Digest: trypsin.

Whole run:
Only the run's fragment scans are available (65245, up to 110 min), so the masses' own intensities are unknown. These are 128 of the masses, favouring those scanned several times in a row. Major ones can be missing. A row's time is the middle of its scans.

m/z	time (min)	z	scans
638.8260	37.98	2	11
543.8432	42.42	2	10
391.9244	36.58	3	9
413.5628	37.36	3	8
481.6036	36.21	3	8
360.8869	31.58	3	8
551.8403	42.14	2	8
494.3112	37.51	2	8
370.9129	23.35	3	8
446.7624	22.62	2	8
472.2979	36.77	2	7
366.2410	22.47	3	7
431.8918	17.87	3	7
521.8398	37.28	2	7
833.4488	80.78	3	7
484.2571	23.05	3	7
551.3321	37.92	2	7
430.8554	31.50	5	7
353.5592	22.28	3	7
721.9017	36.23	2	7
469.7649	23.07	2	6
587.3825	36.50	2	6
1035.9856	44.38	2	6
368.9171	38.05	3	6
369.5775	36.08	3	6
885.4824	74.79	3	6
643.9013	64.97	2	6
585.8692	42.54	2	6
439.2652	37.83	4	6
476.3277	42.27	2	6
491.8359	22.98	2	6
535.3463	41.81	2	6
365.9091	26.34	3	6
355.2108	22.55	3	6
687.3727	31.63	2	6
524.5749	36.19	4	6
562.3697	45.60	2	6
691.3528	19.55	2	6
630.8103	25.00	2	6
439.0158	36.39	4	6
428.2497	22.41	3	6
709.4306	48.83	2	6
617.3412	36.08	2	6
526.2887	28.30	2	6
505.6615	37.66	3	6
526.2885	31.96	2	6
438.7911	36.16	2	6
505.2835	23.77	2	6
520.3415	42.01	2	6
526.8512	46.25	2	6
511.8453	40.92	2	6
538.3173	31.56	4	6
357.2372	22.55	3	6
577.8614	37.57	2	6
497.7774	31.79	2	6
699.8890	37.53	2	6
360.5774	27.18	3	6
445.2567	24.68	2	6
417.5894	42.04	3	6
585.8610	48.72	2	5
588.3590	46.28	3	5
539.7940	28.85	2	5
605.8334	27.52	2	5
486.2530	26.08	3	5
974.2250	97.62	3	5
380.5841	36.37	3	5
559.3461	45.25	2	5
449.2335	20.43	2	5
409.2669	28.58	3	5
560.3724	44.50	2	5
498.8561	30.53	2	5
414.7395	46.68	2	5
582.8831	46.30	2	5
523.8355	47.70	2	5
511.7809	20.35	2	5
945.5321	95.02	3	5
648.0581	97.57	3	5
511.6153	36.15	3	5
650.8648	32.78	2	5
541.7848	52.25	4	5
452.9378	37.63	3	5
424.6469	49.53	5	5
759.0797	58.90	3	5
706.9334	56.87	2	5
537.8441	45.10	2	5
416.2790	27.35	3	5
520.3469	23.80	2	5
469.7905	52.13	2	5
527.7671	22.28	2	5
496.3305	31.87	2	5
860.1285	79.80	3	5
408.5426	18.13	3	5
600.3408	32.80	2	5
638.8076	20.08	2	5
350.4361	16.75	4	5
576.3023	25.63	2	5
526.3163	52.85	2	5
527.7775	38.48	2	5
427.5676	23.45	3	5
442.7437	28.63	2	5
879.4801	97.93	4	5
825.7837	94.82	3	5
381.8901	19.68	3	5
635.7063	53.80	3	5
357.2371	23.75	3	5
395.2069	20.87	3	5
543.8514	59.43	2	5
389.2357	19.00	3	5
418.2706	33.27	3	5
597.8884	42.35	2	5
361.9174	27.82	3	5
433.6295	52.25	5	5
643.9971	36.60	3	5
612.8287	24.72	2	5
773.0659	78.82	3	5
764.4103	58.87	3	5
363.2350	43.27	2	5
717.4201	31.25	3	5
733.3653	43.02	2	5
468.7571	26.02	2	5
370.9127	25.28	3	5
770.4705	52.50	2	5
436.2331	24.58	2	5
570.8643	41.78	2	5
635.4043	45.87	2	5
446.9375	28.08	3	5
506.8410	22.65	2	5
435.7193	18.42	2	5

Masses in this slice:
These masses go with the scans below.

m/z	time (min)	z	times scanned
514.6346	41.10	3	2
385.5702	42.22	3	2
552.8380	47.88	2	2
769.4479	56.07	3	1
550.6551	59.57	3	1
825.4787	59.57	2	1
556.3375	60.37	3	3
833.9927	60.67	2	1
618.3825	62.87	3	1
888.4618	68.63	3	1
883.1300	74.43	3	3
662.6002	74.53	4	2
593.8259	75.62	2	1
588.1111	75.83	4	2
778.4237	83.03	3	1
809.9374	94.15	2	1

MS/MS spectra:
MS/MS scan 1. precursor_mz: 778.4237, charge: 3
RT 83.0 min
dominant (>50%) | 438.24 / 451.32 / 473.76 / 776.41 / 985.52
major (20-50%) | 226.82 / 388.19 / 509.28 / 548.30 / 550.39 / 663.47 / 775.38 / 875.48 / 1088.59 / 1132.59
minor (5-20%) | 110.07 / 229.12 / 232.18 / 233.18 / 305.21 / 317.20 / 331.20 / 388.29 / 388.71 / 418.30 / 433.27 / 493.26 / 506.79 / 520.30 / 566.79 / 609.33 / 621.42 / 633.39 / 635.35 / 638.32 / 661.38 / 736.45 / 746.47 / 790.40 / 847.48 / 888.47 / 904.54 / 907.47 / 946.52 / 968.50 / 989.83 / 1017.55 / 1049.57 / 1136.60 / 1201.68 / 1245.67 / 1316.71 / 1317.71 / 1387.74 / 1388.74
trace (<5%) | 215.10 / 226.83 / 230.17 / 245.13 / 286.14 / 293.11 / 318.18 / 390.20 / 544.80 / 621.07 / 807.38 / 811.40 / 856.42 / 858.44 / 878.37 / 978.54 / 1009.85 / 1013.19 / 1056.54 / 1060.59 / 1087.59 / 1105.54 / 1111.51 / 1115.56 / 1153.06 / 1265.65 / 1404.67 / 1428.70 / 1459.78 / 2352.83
Putative IDs:
* [TMTpro]-QDIDVAAAIFPIHSNYVR - 0.99
Interpreted peaks: {"H immonium": 110.07, "int(DV)": 215.10, "int(DI)": 229.12, "int(FP)": 245.13, "int(DVA)": 286.14, "intact tag": 305.21, "y6++": 388.19, "b1": 433.27, "y8++": 493.26, "a2": 520.30, "b2": 548.30, "y9++": 566.79, "a3": 633.39, "y5": 638.32, "b3": 661.38, "y6": 775.38, "b4": 776.41, "a5": 847.48, "b5": 875.48, "y7": 888.47, "b6": 946.52, "y8-NH3": 968.50, "y8": 985.52, "b7": 1017.55, "a8": 1060.59, "b8": 1088.59, "y9-NH3": 1115.56, "y9": 1132.59, "b9": 1201.68, "y10": 1245.67, "y11": 1316.71, "y12": 1387.74, "y12 isotope": 1388.74}
Further peaks fit a co-eluting peptide: [TMTpro]-MAQSGQYESAANALFSLSR [z=3] - y5 609.33, b3 635.35, y9 978.54, y10 1049.57, y11 1136.60, y12 1265.65, y13 1428.70

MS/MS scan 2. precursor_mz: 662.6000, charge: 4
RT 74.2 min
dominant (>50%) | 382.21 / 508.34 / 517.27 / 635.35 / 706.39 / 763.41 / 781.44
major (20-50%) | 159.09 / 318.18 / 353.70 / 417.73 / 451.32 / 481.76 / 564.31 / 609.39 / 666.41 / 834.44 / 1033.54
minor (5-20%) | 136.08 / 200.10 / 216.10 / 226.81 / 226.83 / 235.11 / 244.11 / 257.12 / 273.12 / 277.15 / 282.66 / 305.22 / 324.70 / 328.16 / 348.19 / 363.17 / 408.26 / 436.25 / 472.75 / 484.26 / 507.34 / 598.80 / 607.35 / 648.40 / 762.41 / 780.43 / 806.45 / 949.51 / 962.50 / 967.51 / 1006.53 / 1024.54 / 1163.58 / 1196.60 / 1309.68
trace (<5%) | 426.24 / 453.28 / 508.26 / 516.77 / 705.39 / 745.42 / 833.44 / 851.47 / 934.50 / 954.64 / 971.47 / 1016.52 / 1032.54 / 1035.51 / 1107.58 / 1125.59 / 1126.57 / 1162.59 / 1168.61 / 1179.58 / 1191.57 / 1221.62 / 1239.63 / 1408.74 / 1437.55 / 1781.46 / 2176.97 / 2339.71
Putative IDs:
* [TMTpro]-MQAAGAQAYLVNTGWN[Deamidated]GTGK[TMTpro] - 0.99
Interpreted peaks: {"Y immonium": 136.08, "W immonium": 159.09, "int(QA)": 200.10, "int(NT)": 216.10, "int(AY)": 235.11, "int(GW)": 244.11, "int(GAQ)": 257.12, "int(NTG)": 273.12, "int(YL)": 277.15, "intact tag": 305.22, "y4-H2O++": 324.70, "int(QAAG)": 328.16, "int(AYL)": 348.19, "int(QAY)": 363.17, "a1": 408.26, "b1": 436.25, "y1": 451.32, "y6++": 484.26, "y2": 508.34, "b2": 564.31, "a3": 607.35, "y3": 609.39, "b3": 635.35, "y4-H2O": 648.40, "y4": 666.41, "b4": 706.39, "b5": 763.41, "y5": 781.44, "a6": 806.45, "b6": 834.44, "a7": 934.50, "y6-H2O": 949.51, "b7": 962.50, "y6": 967.51, "y7-H2O": 1006.53, "b8-NH3": 1016.52, "y7": 1024.54, "b8": 1033.54, "y8-H2O": 1107.58, "y8": 1125.59, "a9": 1168.61, "b9-NH3": 1179.58, "b9": 1196.60, "y9-H2O": 1221.62, "y9": 1239.63, "b10": 1309.68, "b11": 1408.74}

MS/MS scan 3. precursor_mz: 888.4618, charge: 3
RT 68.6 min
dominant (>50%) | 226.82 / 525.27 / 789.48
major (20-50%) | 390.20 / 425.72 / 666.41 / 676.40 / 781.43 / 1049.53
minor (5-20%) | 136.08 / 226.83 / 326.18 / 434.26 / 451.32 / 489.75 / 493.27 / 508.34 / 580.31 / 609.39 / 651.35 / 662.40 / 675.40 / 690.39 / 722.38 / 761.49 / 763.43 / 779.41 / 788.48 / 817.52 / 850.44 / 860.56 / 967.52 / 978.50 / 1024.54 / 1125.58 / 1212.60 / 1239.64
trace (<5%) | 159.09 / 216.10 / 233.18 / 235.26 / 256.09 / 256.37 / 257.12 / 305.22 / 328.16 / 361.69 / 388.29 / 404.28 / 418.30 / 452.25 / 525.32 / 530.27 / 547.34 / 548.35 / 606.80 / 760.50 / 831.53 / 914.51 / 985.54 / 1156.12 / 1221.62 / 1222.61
Against scan 2, this peptide measures about 15.99 Da heavier. The peaks in common include scan 2's y2, y3, y4, y5, y6, y7, y8 and y9. Shifted by that mass: scan 2's b1 to 452.25, b2 to 580.31, b3 to 651.35, b4 to 722.38, b5 to 779.41.
Putative IDs:
* [TMTpro]-M[Oxidation]QAAGAQAYLVNTGWN[Deamidated]GTGK[TMTpro] - 0.99
Interpreted peaks: {"Y immonium": 136.08, "W immonium": 159.09, "int(GTG)": 216.10, "int(GAQ)": 257.12, "intact tag": 305.22, "int(QAAG)": 328.16, "y1": 451.32, "b1": 452.25, "y2": 508.34, "b2": 580.31, "y3": 609.39, "b3": 651.35, "y4": 666.41, "b4": 722.38, "y5-H2O": 763.43, "b5": 779.41, "y5": 781.43, "b6": 850.44, "b7-CH4SO": 914.51, "y6": 967.52, "b7": 978.50, "b8-CH4SO": 985.54, "y7": 1024.54, "b8": 1049.53, "y8": 1125.58, "b9": 1212.60, "y9-H2O": 1221.62, "y9-NH3": 1222.61, "y9": 1239.64}

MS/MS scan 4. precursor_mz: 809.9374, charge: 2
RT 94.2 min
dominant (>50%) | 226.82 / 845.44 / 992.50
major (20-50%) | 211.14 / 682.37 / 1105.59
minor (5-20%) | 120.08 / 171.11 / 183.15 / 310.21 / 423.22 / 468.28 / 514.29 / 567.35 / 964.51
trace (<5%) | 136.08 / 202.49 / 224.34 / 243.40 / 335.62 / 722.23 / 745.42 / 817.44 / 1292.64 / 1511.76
Putative IDs:
* [TMTpro]-YVDYFLPIVAD - 0.99
Interpreted peaks: {"F immonium": 120.08, "Y immonium": 136.08, "int(VA)": 171.11, "int(LP-CO)": 183.15, "int(LP)": 211.14, "int(PIV)": 310.21, "b1": 468.28, "y5": 514.29, "b2": 567.35, "b3": 682.37, "a4": 817.44, "b4": 845.44, "a5": 964.51, "b5": 992.50, "b6": 1105.59}

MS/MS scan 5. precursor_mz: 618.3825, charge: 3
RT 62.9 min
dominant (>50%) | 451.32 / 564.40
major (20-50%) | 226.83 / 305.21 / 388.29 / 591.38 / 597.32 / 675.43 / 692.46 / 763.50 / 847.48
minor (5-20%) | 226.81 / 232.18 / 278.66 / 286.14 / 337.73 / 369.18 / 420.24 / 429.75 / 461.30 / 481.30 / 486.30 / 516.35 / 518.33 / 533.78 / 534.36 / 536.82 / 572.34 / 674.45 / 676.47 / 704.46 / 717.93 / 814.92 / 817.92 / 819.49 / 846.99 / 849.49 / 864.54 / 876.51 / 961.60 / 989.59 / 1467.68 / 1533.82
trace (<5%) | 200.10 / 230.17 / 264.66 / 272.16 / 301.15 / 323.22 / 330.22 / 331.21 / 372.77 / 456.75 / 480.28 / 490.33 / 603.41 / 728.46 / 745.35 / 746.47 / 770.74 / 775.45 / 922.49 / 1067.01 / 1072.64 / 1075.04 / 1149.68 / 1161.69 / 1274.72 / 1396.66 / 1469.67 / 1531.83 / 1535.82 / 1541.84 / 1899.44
Putative IDs:
* TK[TMTpro]GIDGLTAQLK[TMTpro] - 0.99
Interpreted peaks: {"int(AQ)": 200.10, "int(GLT)": 272.16, "int(GID)": 286.14, "int(TAQ)": 301.15, "intact tag": 305.21, "b6-H2O++": 429.75, "y1": 451.32, "b7-H2O++": 486.30, "int(K[TMTpro]G)": 490.33, "b2-H2O": 516.35, "b2": 534.36, "b8-H2O++": 536.82, "y2": 564.40, "b9-H2O++": 572.34, "b3": 591.38, "int(K[TMTpro]GI)": 603.41, "y3-H2O": 674.45, "y3-NH3": 675.43, "a4": 676.47, "y3": 692.46, "b4": 704.46, "y4-NH3": 746.47, "y4": 763.50, "b5": 819.49, "y5": 864.54, "b6": 876.51, "a7": 961.60, "b7": 989.59, "b8-H2O": 1072.64, "y8": 1149.68, "b9": 1161.69}

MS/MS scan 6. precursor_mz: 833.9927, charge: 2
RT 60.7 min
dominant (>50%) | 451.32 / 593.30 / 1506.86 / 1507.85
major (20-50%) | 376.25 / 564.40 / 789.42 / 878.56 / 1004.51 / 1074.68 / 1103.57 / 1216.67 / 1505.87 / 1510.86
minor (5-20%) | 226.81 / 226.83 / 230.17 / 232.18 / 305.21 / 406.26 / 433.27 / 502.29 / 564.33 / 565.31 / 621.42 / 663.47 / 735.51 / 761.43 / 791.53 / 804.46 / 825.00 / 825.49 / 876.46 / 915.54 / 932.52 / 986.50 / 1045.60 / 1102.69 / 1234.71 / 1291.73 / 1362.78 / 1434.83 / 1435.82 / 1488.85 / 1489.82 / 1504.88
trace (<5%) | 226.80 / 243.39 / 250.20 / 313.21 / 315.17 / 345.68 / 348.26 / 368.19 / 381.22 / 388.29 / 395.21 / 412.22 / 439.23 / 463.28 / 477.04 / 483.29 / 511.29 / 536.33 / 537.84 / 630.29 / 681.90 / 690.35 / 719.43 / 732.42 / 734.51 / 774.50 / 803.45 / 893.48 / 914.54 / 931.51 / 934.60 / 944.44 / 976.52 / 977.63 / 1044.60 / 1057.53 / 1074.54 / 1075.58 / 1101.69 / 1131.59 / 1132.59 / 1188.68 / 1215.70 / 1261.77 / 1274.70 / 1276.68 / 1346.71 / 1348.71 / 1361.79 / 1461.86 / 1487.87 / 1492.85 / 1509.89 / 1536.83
Putative IDs:
* [TMTpro]-AGC[Carbamidomethyl]PVSQVLK[TMTpro] - 0.99
Interpreted peaks: {"intact tag": 305.21, "int(VSQ)": 315.17, "a1": 348.26, "b1": 376.25, "int(PVSQ)": 412.22, "b2": 433.27, "y1": 451.32, "int(PVSQV)": 511.29, "y7++": 537.84, "y2": 564.40, "a3": 565.31, "b3": 593.30, "y3": 663.47, "b4": 690.35, "a5": 761.43, "y4-NH3": 774.50, "b5": 789.42, "y4": 791.53, "parent-NH3++": 825.49, "b6": 876.46, "y5": 878.56, "a7": 976.52, "y6": 977.63, "b7-H2O": 986.50, "b7": 1004.51, "y7": 1074.68, "b8": 1103.57, "a9": 1188.68, "b9": 1216.67, "y8": 1234.71, "y9-NH3": 1274.70, "y9": 1291.73}
Further peaks fit a co-eluting peptide: [TMTpro]-TGTPAAQIGLK[TMTpro] [z=2] - b2 463.28, b3 564.33, y3 621.42, b5 732.42, y4 734.51, b6 803.45, b7 931.51, b8 1044.60, y8 1101.69

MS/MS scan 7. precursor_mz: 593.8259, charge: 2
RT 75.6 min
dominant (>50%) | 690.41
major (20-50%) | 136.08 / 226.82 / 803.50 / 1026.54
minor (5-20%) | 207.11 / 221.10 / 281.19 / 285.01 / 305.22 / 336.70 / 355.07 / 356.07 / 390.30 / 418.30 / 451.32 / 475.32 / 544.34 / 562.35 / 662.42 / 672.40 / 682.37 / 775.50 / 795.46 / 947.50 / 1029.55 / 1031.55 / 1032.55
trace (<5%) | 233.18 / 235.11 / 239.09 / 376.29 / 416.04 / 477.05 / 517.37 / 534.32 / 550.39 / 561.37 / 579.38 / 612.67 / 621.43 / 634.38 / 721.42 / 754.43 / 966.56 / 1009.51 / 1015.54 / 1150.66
Putative IDs:
* [TMTpro]-LGSQIYAM - 0.99
Interpreted peaks: {"Y immonium": 136.08, "int(YA-CO)": 207.11, "y2": 221.10, "int(YA)": 235.11, "intact tag": 305.22, "a1": 390.30, "b1": 418.30, "b2": 475.32, "b3-H2O": 544.34, "b3": 562.35, "a4": 662.42, "b4-H2O": 672.40, "b4": 690.41, "a5": 775.50, "b5": 803.50, "b6": 966.56}

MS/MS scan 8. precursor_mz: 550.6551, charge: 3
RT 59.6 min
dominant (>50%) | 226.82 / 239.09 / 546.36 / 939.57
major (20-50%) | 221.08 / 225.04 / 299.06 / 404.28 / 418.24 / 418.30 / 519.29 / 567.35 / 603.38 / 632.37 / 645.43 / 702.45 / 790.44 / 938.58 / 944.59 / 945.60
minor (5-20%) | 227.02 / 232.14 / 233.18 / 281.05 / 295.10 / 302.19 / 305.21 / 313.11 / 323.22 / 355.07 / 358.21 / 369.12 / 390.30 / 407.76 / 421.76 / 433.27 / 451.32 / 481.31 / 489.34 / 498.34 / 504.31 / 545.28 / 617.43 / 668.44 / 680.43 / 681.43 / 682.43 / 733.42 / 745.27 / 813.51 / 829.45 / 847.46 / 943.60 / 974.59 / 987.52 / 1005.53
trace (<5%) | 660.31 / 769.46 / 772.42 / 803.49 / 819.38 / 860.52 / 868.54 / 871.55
Putative IDs:
* [TMTpro]-IAGVGTGGTLTGVSR - 0.99
Interpreted peaks: {"intact tag": 305.21, "y7-H2O++": 358.21, "a1": 390.30, "y4": 418.24, "b1": 418.30, "b2": 489.34, "y5": 519.29, "b3": 546.36, "a4": 617.43, "y6": 632.37, "b4": 645.43, "b5": 702.45, "y7": 733.42, "y8": 790.44, "b6": 803.49, "y9-H2O": 829.45, "y9": 847.46, "b7": 860.52, "y11-H2O": 987.52, "y11": 1005.53}

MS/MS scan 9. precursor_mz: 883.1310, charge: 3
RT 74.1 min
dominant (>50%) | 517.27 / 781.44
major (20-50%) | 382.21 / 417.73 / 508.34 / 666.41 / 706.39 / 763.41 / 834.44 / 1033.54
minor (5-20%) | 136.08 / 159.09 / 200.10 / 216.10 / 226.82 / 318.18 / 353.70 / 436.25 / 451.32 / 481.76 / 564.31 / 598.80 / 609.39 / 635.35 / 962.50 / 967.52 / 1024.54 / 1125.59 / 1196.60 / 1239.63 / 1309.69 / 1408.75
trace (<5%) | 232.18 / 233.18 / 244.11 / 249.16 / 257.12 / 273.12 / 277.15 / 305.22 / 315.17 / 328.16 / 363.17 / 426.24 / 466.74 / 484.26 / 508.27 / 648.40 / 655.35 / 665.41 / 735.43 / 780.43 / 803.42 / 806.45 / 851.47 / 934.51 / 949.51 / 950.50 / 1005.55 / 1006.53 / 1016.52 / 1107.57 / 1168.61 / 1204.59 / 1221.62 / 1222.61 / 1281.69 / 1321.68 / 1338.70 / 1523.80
The same neutral mass as scan 2, at another charge and at about the same time. Shared peaks include scan 2's y3, y4, y5, y6, y6++, y7, y8 and y9.
Putative IDs:
* [TMTpro]-MQAAGAQAYLVNTGWN[Deamidated]GTGK[TMTpro] - 0.99
Interpreted peaks: {"Y immonium": 136.08, "W immonium": 159.09, "int(QA)": 200.10, "int(NT)": 216.10, "int(GW)": 244.11, "int(YL-CO)": 249.16, "int(GAQ)": 257.12, "int(NTG)": 273.12, "int(YL)": 277.15, "intact tag": 305.22, "int(VNT)": 315.17, "int(QAAG)": 328.16, "int(QAY)": 363.17, "b1": 436.25, "y1": 451.32, "y6++": 484.26, "y2": 508.34, "b2": 564.31, "y3": 609.39, "b3": 635.35, "y4-H2O": 648.40, "y4": 666.41, "b4": 706.39, "b5": 763.41, "y5": 781.44, "a6": 806.45, "b6": 834.44, "a7": 934.51, "y6-H2O": 949.51, "y6-H2O isotope": 950.50, "b7": 962.50, "y6": 967.52, "a8": 1005.55, "y7-H2O": 1006.53, "b8-NH3": 1016.52, "y7": 1024.54, "b8": 1033.54, "y8-H2O": 1107.57, "y8": 1125.59, "a9": 1168.61, "b9": 1196.60, "y9-H2O": 1221.62, "y9-NH3": 1222.61, "y9": 1239.63, "a10": 1281.69, "b10": 1309.69, "y10": 1338.70, "b11": 1408.75}

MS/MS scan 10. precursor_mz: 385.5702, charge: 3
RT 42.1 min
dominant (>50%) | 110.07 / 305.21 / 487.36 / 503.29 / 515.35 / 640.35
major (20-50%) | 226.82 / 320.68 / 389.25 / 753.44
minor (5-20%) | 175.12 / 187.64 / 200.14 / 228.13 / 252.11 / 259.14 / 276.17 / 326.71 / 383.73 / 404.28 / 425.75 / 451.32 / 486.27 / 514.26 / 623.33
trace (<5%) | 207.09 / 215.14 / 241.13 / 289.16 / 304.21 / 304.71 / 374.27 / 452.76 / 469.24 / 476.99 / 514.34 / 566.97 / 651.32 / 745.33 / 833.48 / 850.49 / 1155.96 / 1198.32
Putative IDs:
* [TMTpro]-PLHNLTR - 0.99
Interpreted peaks: {"H immonium": 110.07, "y1": 175.12, "int(NL-CO)": 200.14, "int(LT)": 215.14, "int(NL)": 228.13, "int(HN)": 252.11, "y2-NH3": 259.14, "y2": 276.17, "intact tag": 305.21, "y5++": 320.68, "b3++": 326.71, "a1": 374.27, "b4++": 383.73, "y3": 389.25, "y4-NH3": 486.27, "a2": 487.36, "y4": 503.29, "b2": 515.35, "y5-NH3": 623.33, "y5": 640.35, "y6": 753.44}

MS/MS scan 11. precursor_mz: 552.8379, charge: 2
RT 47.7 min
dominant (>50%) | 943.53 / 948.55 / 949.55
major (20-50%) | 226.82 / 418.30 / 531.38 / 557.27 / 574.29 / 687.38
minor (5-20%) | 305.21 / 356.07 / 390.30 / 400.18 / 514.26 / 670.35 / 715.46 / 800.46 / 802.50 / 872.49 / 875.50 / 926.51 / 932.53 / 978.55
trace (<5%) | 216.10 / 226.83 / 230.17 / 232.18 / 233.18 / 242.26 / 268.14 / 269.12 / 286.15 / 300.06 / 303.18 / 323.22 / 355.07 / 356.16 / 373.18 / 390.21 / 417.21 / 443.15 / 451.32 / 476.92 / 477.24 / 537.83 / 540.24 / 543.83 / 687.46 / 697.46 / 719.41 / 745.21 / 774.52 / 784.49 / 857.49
Putative IDs:
* [TMTpro]-ILPSSQR - 0.99
Interpreted peaks: {"y2-NH3": 286.15, "y2": 303.18, "intact tag": 305.21, "y3-NH3": 373.18, "y3": 390.21, "a1": 390.30, "int(PSSQ)": 400.18, "b1": 418.30, "y4": 477.24, "b2": 531.38, "parent-H2O++": 543.83, "y5-NH3": 557.27, "y5": 574.29, "y6-NH3": 670.35, "y6": 687.38, "b4-H2O": 697.46, "b4": 715.46, "b5-H2O": 784.49, "b5": 802.50}

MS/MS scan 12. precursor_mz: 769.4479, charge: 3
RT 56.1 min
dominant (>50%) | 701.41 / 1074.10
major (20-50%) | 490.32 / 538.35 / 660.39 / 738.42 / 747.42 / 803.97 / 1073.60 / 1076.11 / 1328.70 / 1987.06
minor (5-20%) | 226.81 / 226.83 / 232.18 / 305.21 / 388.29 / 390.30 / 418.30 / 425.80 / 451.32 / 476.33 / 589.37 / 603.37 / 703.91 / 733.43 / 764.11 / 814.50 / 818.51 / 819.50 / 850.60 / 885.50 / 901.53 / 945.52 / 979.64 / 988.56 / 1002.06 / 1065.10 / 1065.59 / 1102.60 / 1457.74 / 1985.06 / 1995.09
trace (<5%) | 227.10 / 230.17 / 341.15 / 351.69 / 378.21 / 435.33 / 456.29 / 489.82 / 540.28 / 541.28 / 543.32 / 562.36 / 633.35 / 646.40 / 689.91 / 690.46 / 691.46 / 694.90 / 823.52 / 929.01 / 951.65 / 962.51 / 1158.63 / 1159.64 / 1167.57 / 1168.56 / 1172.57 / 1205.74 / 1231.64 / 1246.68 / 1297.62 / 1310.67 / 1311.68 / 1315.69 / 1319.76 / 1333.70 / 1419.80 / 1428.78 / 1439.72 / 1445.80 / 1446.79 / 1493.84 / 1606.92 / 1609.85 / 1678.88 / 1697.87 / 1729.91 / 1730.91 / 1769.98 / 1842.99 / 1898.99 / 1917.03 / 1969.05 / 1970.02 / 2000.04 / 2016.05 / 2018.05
Putative IDs: unidentified
Seems to contain ions of: [TMTpro]-LK[TMTpro]EPENSSIYSK[TMTpro] [z=3] - y1 451.32, y2 538.35, y3 701.41, y4 814.50, b2 850.60, y5 901.53, b3 979.64, y6 988.56, y7 1102.60, b5 1205.74, y9 1328.70, y10 1457.74, b8 1493.84, b9 1606.92

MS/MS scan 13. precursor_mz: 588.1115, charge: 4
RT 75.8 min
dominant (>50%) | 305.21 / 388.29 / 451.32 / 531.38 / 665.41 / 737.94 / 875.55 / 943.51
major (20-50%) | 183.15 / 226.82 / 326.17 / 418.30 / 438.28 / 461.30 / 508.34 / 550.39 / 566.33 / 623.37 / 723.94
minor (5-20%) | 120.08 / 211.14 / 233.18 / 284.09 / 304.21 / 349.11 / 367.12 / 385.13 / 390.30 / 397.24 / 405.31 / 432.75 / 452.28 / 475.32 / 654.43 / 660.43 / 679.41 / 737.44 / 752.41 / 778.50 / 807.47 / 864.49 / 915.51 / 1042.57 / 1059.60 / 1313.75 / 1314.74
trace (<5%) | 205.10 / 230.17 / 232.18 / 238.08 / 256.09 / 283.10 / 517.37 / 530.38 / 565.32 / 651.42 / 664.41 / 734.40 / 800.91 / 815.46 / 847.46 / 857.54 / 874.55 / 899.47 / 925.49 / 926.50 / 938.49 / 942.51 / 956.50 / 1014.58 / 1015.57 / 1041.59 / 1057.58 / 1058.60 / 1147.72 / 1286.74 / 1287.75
Putative IDs:
* [TMTpro]-ILEN[Ammonia-loss]GEVK[TMTpro]PLDVK[TMTpro] - 0.70
Interpreted peaks: {"int(PL-CO)": 183.15, "int(PL)": 211.14, "int(EN[Ammonia-loss]G)": 284.09, "intact tag": 305.21, "int(PLD)": 326.17, "a1": 390.30, "b1": 418.30, "y5++": 438.28, "y1": 451.32, "b2": 531.38, "y2": 550.39, "y6++": 654.43, "b3": 660.43, "y3": 665.41, "b8++": 737.94, "y4": 778.50, "y5-H2O": 857.54, "y5": 875.55, "a6": 915.51, "b6-H2O": 925.49, "b6-H2O isotope": 926.50, "b6": 943.51, "a7": 1014.58, "b7": 1042.57}

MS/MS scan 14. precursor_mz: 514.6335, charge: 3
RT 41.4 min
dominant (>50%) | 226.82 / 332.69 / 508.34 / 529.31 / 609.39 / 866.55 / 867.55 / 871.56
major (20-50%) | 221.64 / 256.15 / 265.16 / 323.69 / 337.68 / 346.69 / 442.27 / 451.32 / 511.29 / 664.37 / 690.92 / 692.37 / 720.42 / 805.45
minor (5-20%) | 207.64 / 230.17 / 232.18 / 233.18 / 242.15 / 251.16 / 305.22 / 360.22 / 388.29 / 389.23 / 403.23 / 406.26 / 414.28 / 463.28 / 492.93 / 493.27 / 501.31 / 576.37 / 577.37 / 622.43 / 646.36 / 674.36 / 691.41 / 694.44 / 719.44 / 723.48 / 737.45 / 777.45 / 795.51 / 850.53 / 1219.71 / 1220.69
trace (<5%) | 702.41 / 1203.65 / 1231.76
Putative IDs:
* [TMTpro]-HSYLQTGK[TMTpro] - 0.99
Interpreted peaks: {"b1++": 221.64, "int(LQ)": 242.15, "b2-H2O++": 256.15, "b2++": 265.16, "intact tag": 305.22, "b3-H2O++": 337.68, "b3++": 346.69, "y4-H2O++": 360.22, "b4++": 403.23, "a1": 414.28, "b1": 442.27, "y1": 451.32, "a2": 501.31, "y2": 508.34, "b2-H2O": 511.29, "b2": 529.31, "y3": 609.39, "a3": 664.37, "b3-H2O": 674.36, "b3": 692.37, "y4-H2O": 719.44, "y4-NH3": 720.42, "y4": 737.45, "b4": 805.45, "y5": 850.53}

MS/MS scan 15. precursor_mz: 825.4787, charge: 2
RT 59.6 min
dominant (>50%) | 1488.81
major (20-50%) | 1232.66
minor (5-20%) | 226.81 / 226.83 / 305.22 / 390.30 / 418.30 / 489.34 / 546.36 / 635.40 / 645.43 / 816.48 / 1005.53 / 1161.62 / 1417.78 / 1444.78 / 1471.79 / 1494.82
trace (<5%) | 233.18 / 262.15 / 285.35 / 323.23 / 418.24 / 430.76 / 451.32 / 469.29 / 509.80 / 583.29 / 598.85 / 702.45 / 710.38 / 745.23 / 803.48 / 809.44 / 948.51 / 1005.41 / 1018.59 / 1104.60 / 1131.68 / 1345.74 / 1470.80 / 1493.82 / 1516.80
Same neutral mass as scan 8, in a different charge state and at about the same time. Shared peaks include scan 8's b1, b2, b3, b4, b5, b6, y4 and y11.
Putative IDs:
* [TMTpro]-IAGVGTGGTLTGVSR - 0.99
Interpreted peaks: {"y2": 262.15, "intact tag": 305.22, "a1": 390.30, "y4": 418.24, "b1": 418.30, "b2": 489.34, "b3": 546.36, "b4": 645.43, "b5": 702.45, "b6": 803.48, "parent-H2O++": 816.48, "y10": 948.51, "y11": 1005.53, "b9": 1018.59, "y12": 1104.60, "b10": 1131.68, "y13": 1161.62, "y14": 1232.66}

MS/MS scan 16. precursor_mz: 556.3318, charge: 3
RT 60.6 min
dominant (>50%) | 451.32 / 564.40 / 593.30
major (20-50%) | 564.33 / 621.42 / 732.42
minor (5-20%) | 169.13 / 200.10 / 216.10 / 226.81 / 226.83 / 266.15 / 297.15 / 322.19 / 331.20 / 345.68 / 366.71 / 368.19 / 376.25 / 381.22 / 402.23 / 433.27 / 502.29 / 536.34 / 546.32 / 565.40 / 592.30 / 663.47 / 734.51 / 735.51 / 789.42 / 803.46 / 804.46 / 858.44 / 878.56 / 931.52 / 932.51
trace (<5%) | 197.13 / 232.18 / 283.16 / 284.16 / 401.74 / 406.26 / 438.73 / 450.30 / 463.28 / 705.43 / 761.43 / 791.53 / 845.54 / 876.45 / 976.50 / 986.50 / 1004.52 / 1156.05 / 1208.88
Same neutral mass as scan 6, in a different charge state and at about the same time. The peaks in common include that scan's b5, b6, b7, y1, y2, y3, y4 and y5.
Putative IDs:
* [TMTpro]-AGC[Carbamidomethyl]PVSQVLK[TMTpro] - 0.99
Interpreted peaks: {"int(PV-CO)": 169.13, "int(PV)": 197.13, "int(SQ)": 216.10, "int(PVS-H2O)": 266.15, "int(PVS)": 284.16, "b1": 376.25, "b2": 433.27, "y1": 451.32, "y2": 564.40, "b3": 593.30, "y3": 663.47, "a5": 761.43, "b5": 789.42, "y4": 791.53, "b6-H2O": 858.44, "b6": 876.45, "y5": 878.56, "b7-H2O": 986.50, "b7": 1004.52}
Further peaks fit a co-eluting peptide: [TMTpro]-TGTPAAQIGLK[TMTpro] [z=3] - b2 463.28, b3 564.33, y3 621.42, b5 732.42, y4 734.51, b6 803.46, b7 931.52

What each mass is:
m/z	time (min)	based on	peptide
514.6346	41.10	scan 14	[TMTpro]-HSYLQTGK[TMTpro]
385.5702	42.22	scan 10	[TMTpro]-PLHNLTR
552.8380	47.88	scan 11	[TMTpro]-ILPSSQR
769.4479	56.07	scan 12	no label
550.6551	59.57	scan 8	[TMTpro]-IAGVGTGGTLTGVSR
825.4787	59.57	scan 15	[TMTpro]-IAGVGTGGTLTGVSR
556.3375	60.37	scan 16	[TMTpro]-AGC[Carbamidomethyl]PVSQVLK[TMTpro]
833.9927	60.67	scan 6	[TMTpro]-AGC[Carbamidomethyl]PVSQVLK[TMTpro]
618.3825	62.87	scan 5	TK[TMTpro]GIDGLTAQLK[TMTpro]
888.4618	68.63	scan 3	[TMTpro]-M[Oxidation]QAAGAQAYLVNTGWN[Deamidated]GTGK[TMTpro]
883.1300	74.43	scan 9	[TMTpro]-MQAAGAQAYLVNTGWN[Deamidated]GTGK[TMTpro]
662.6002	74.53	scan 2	[TMTpro]-MQAAGAQAYLVNTGWN[Deamidated]GTGK[TMTpro]
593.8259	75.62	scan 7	[TMTpro]-LGSQIYAM
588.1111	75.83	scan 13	[TMTpro]-ILEN[Ammonia-loss]GEVK[TMTpro]PLDVK[TMTpro] (uncertain)
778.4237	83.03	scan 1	[TMTpro]-QDIDVAAAIFPIHSNYVR
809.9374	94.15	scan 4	[TMTpro]-YVDYFLPIVAD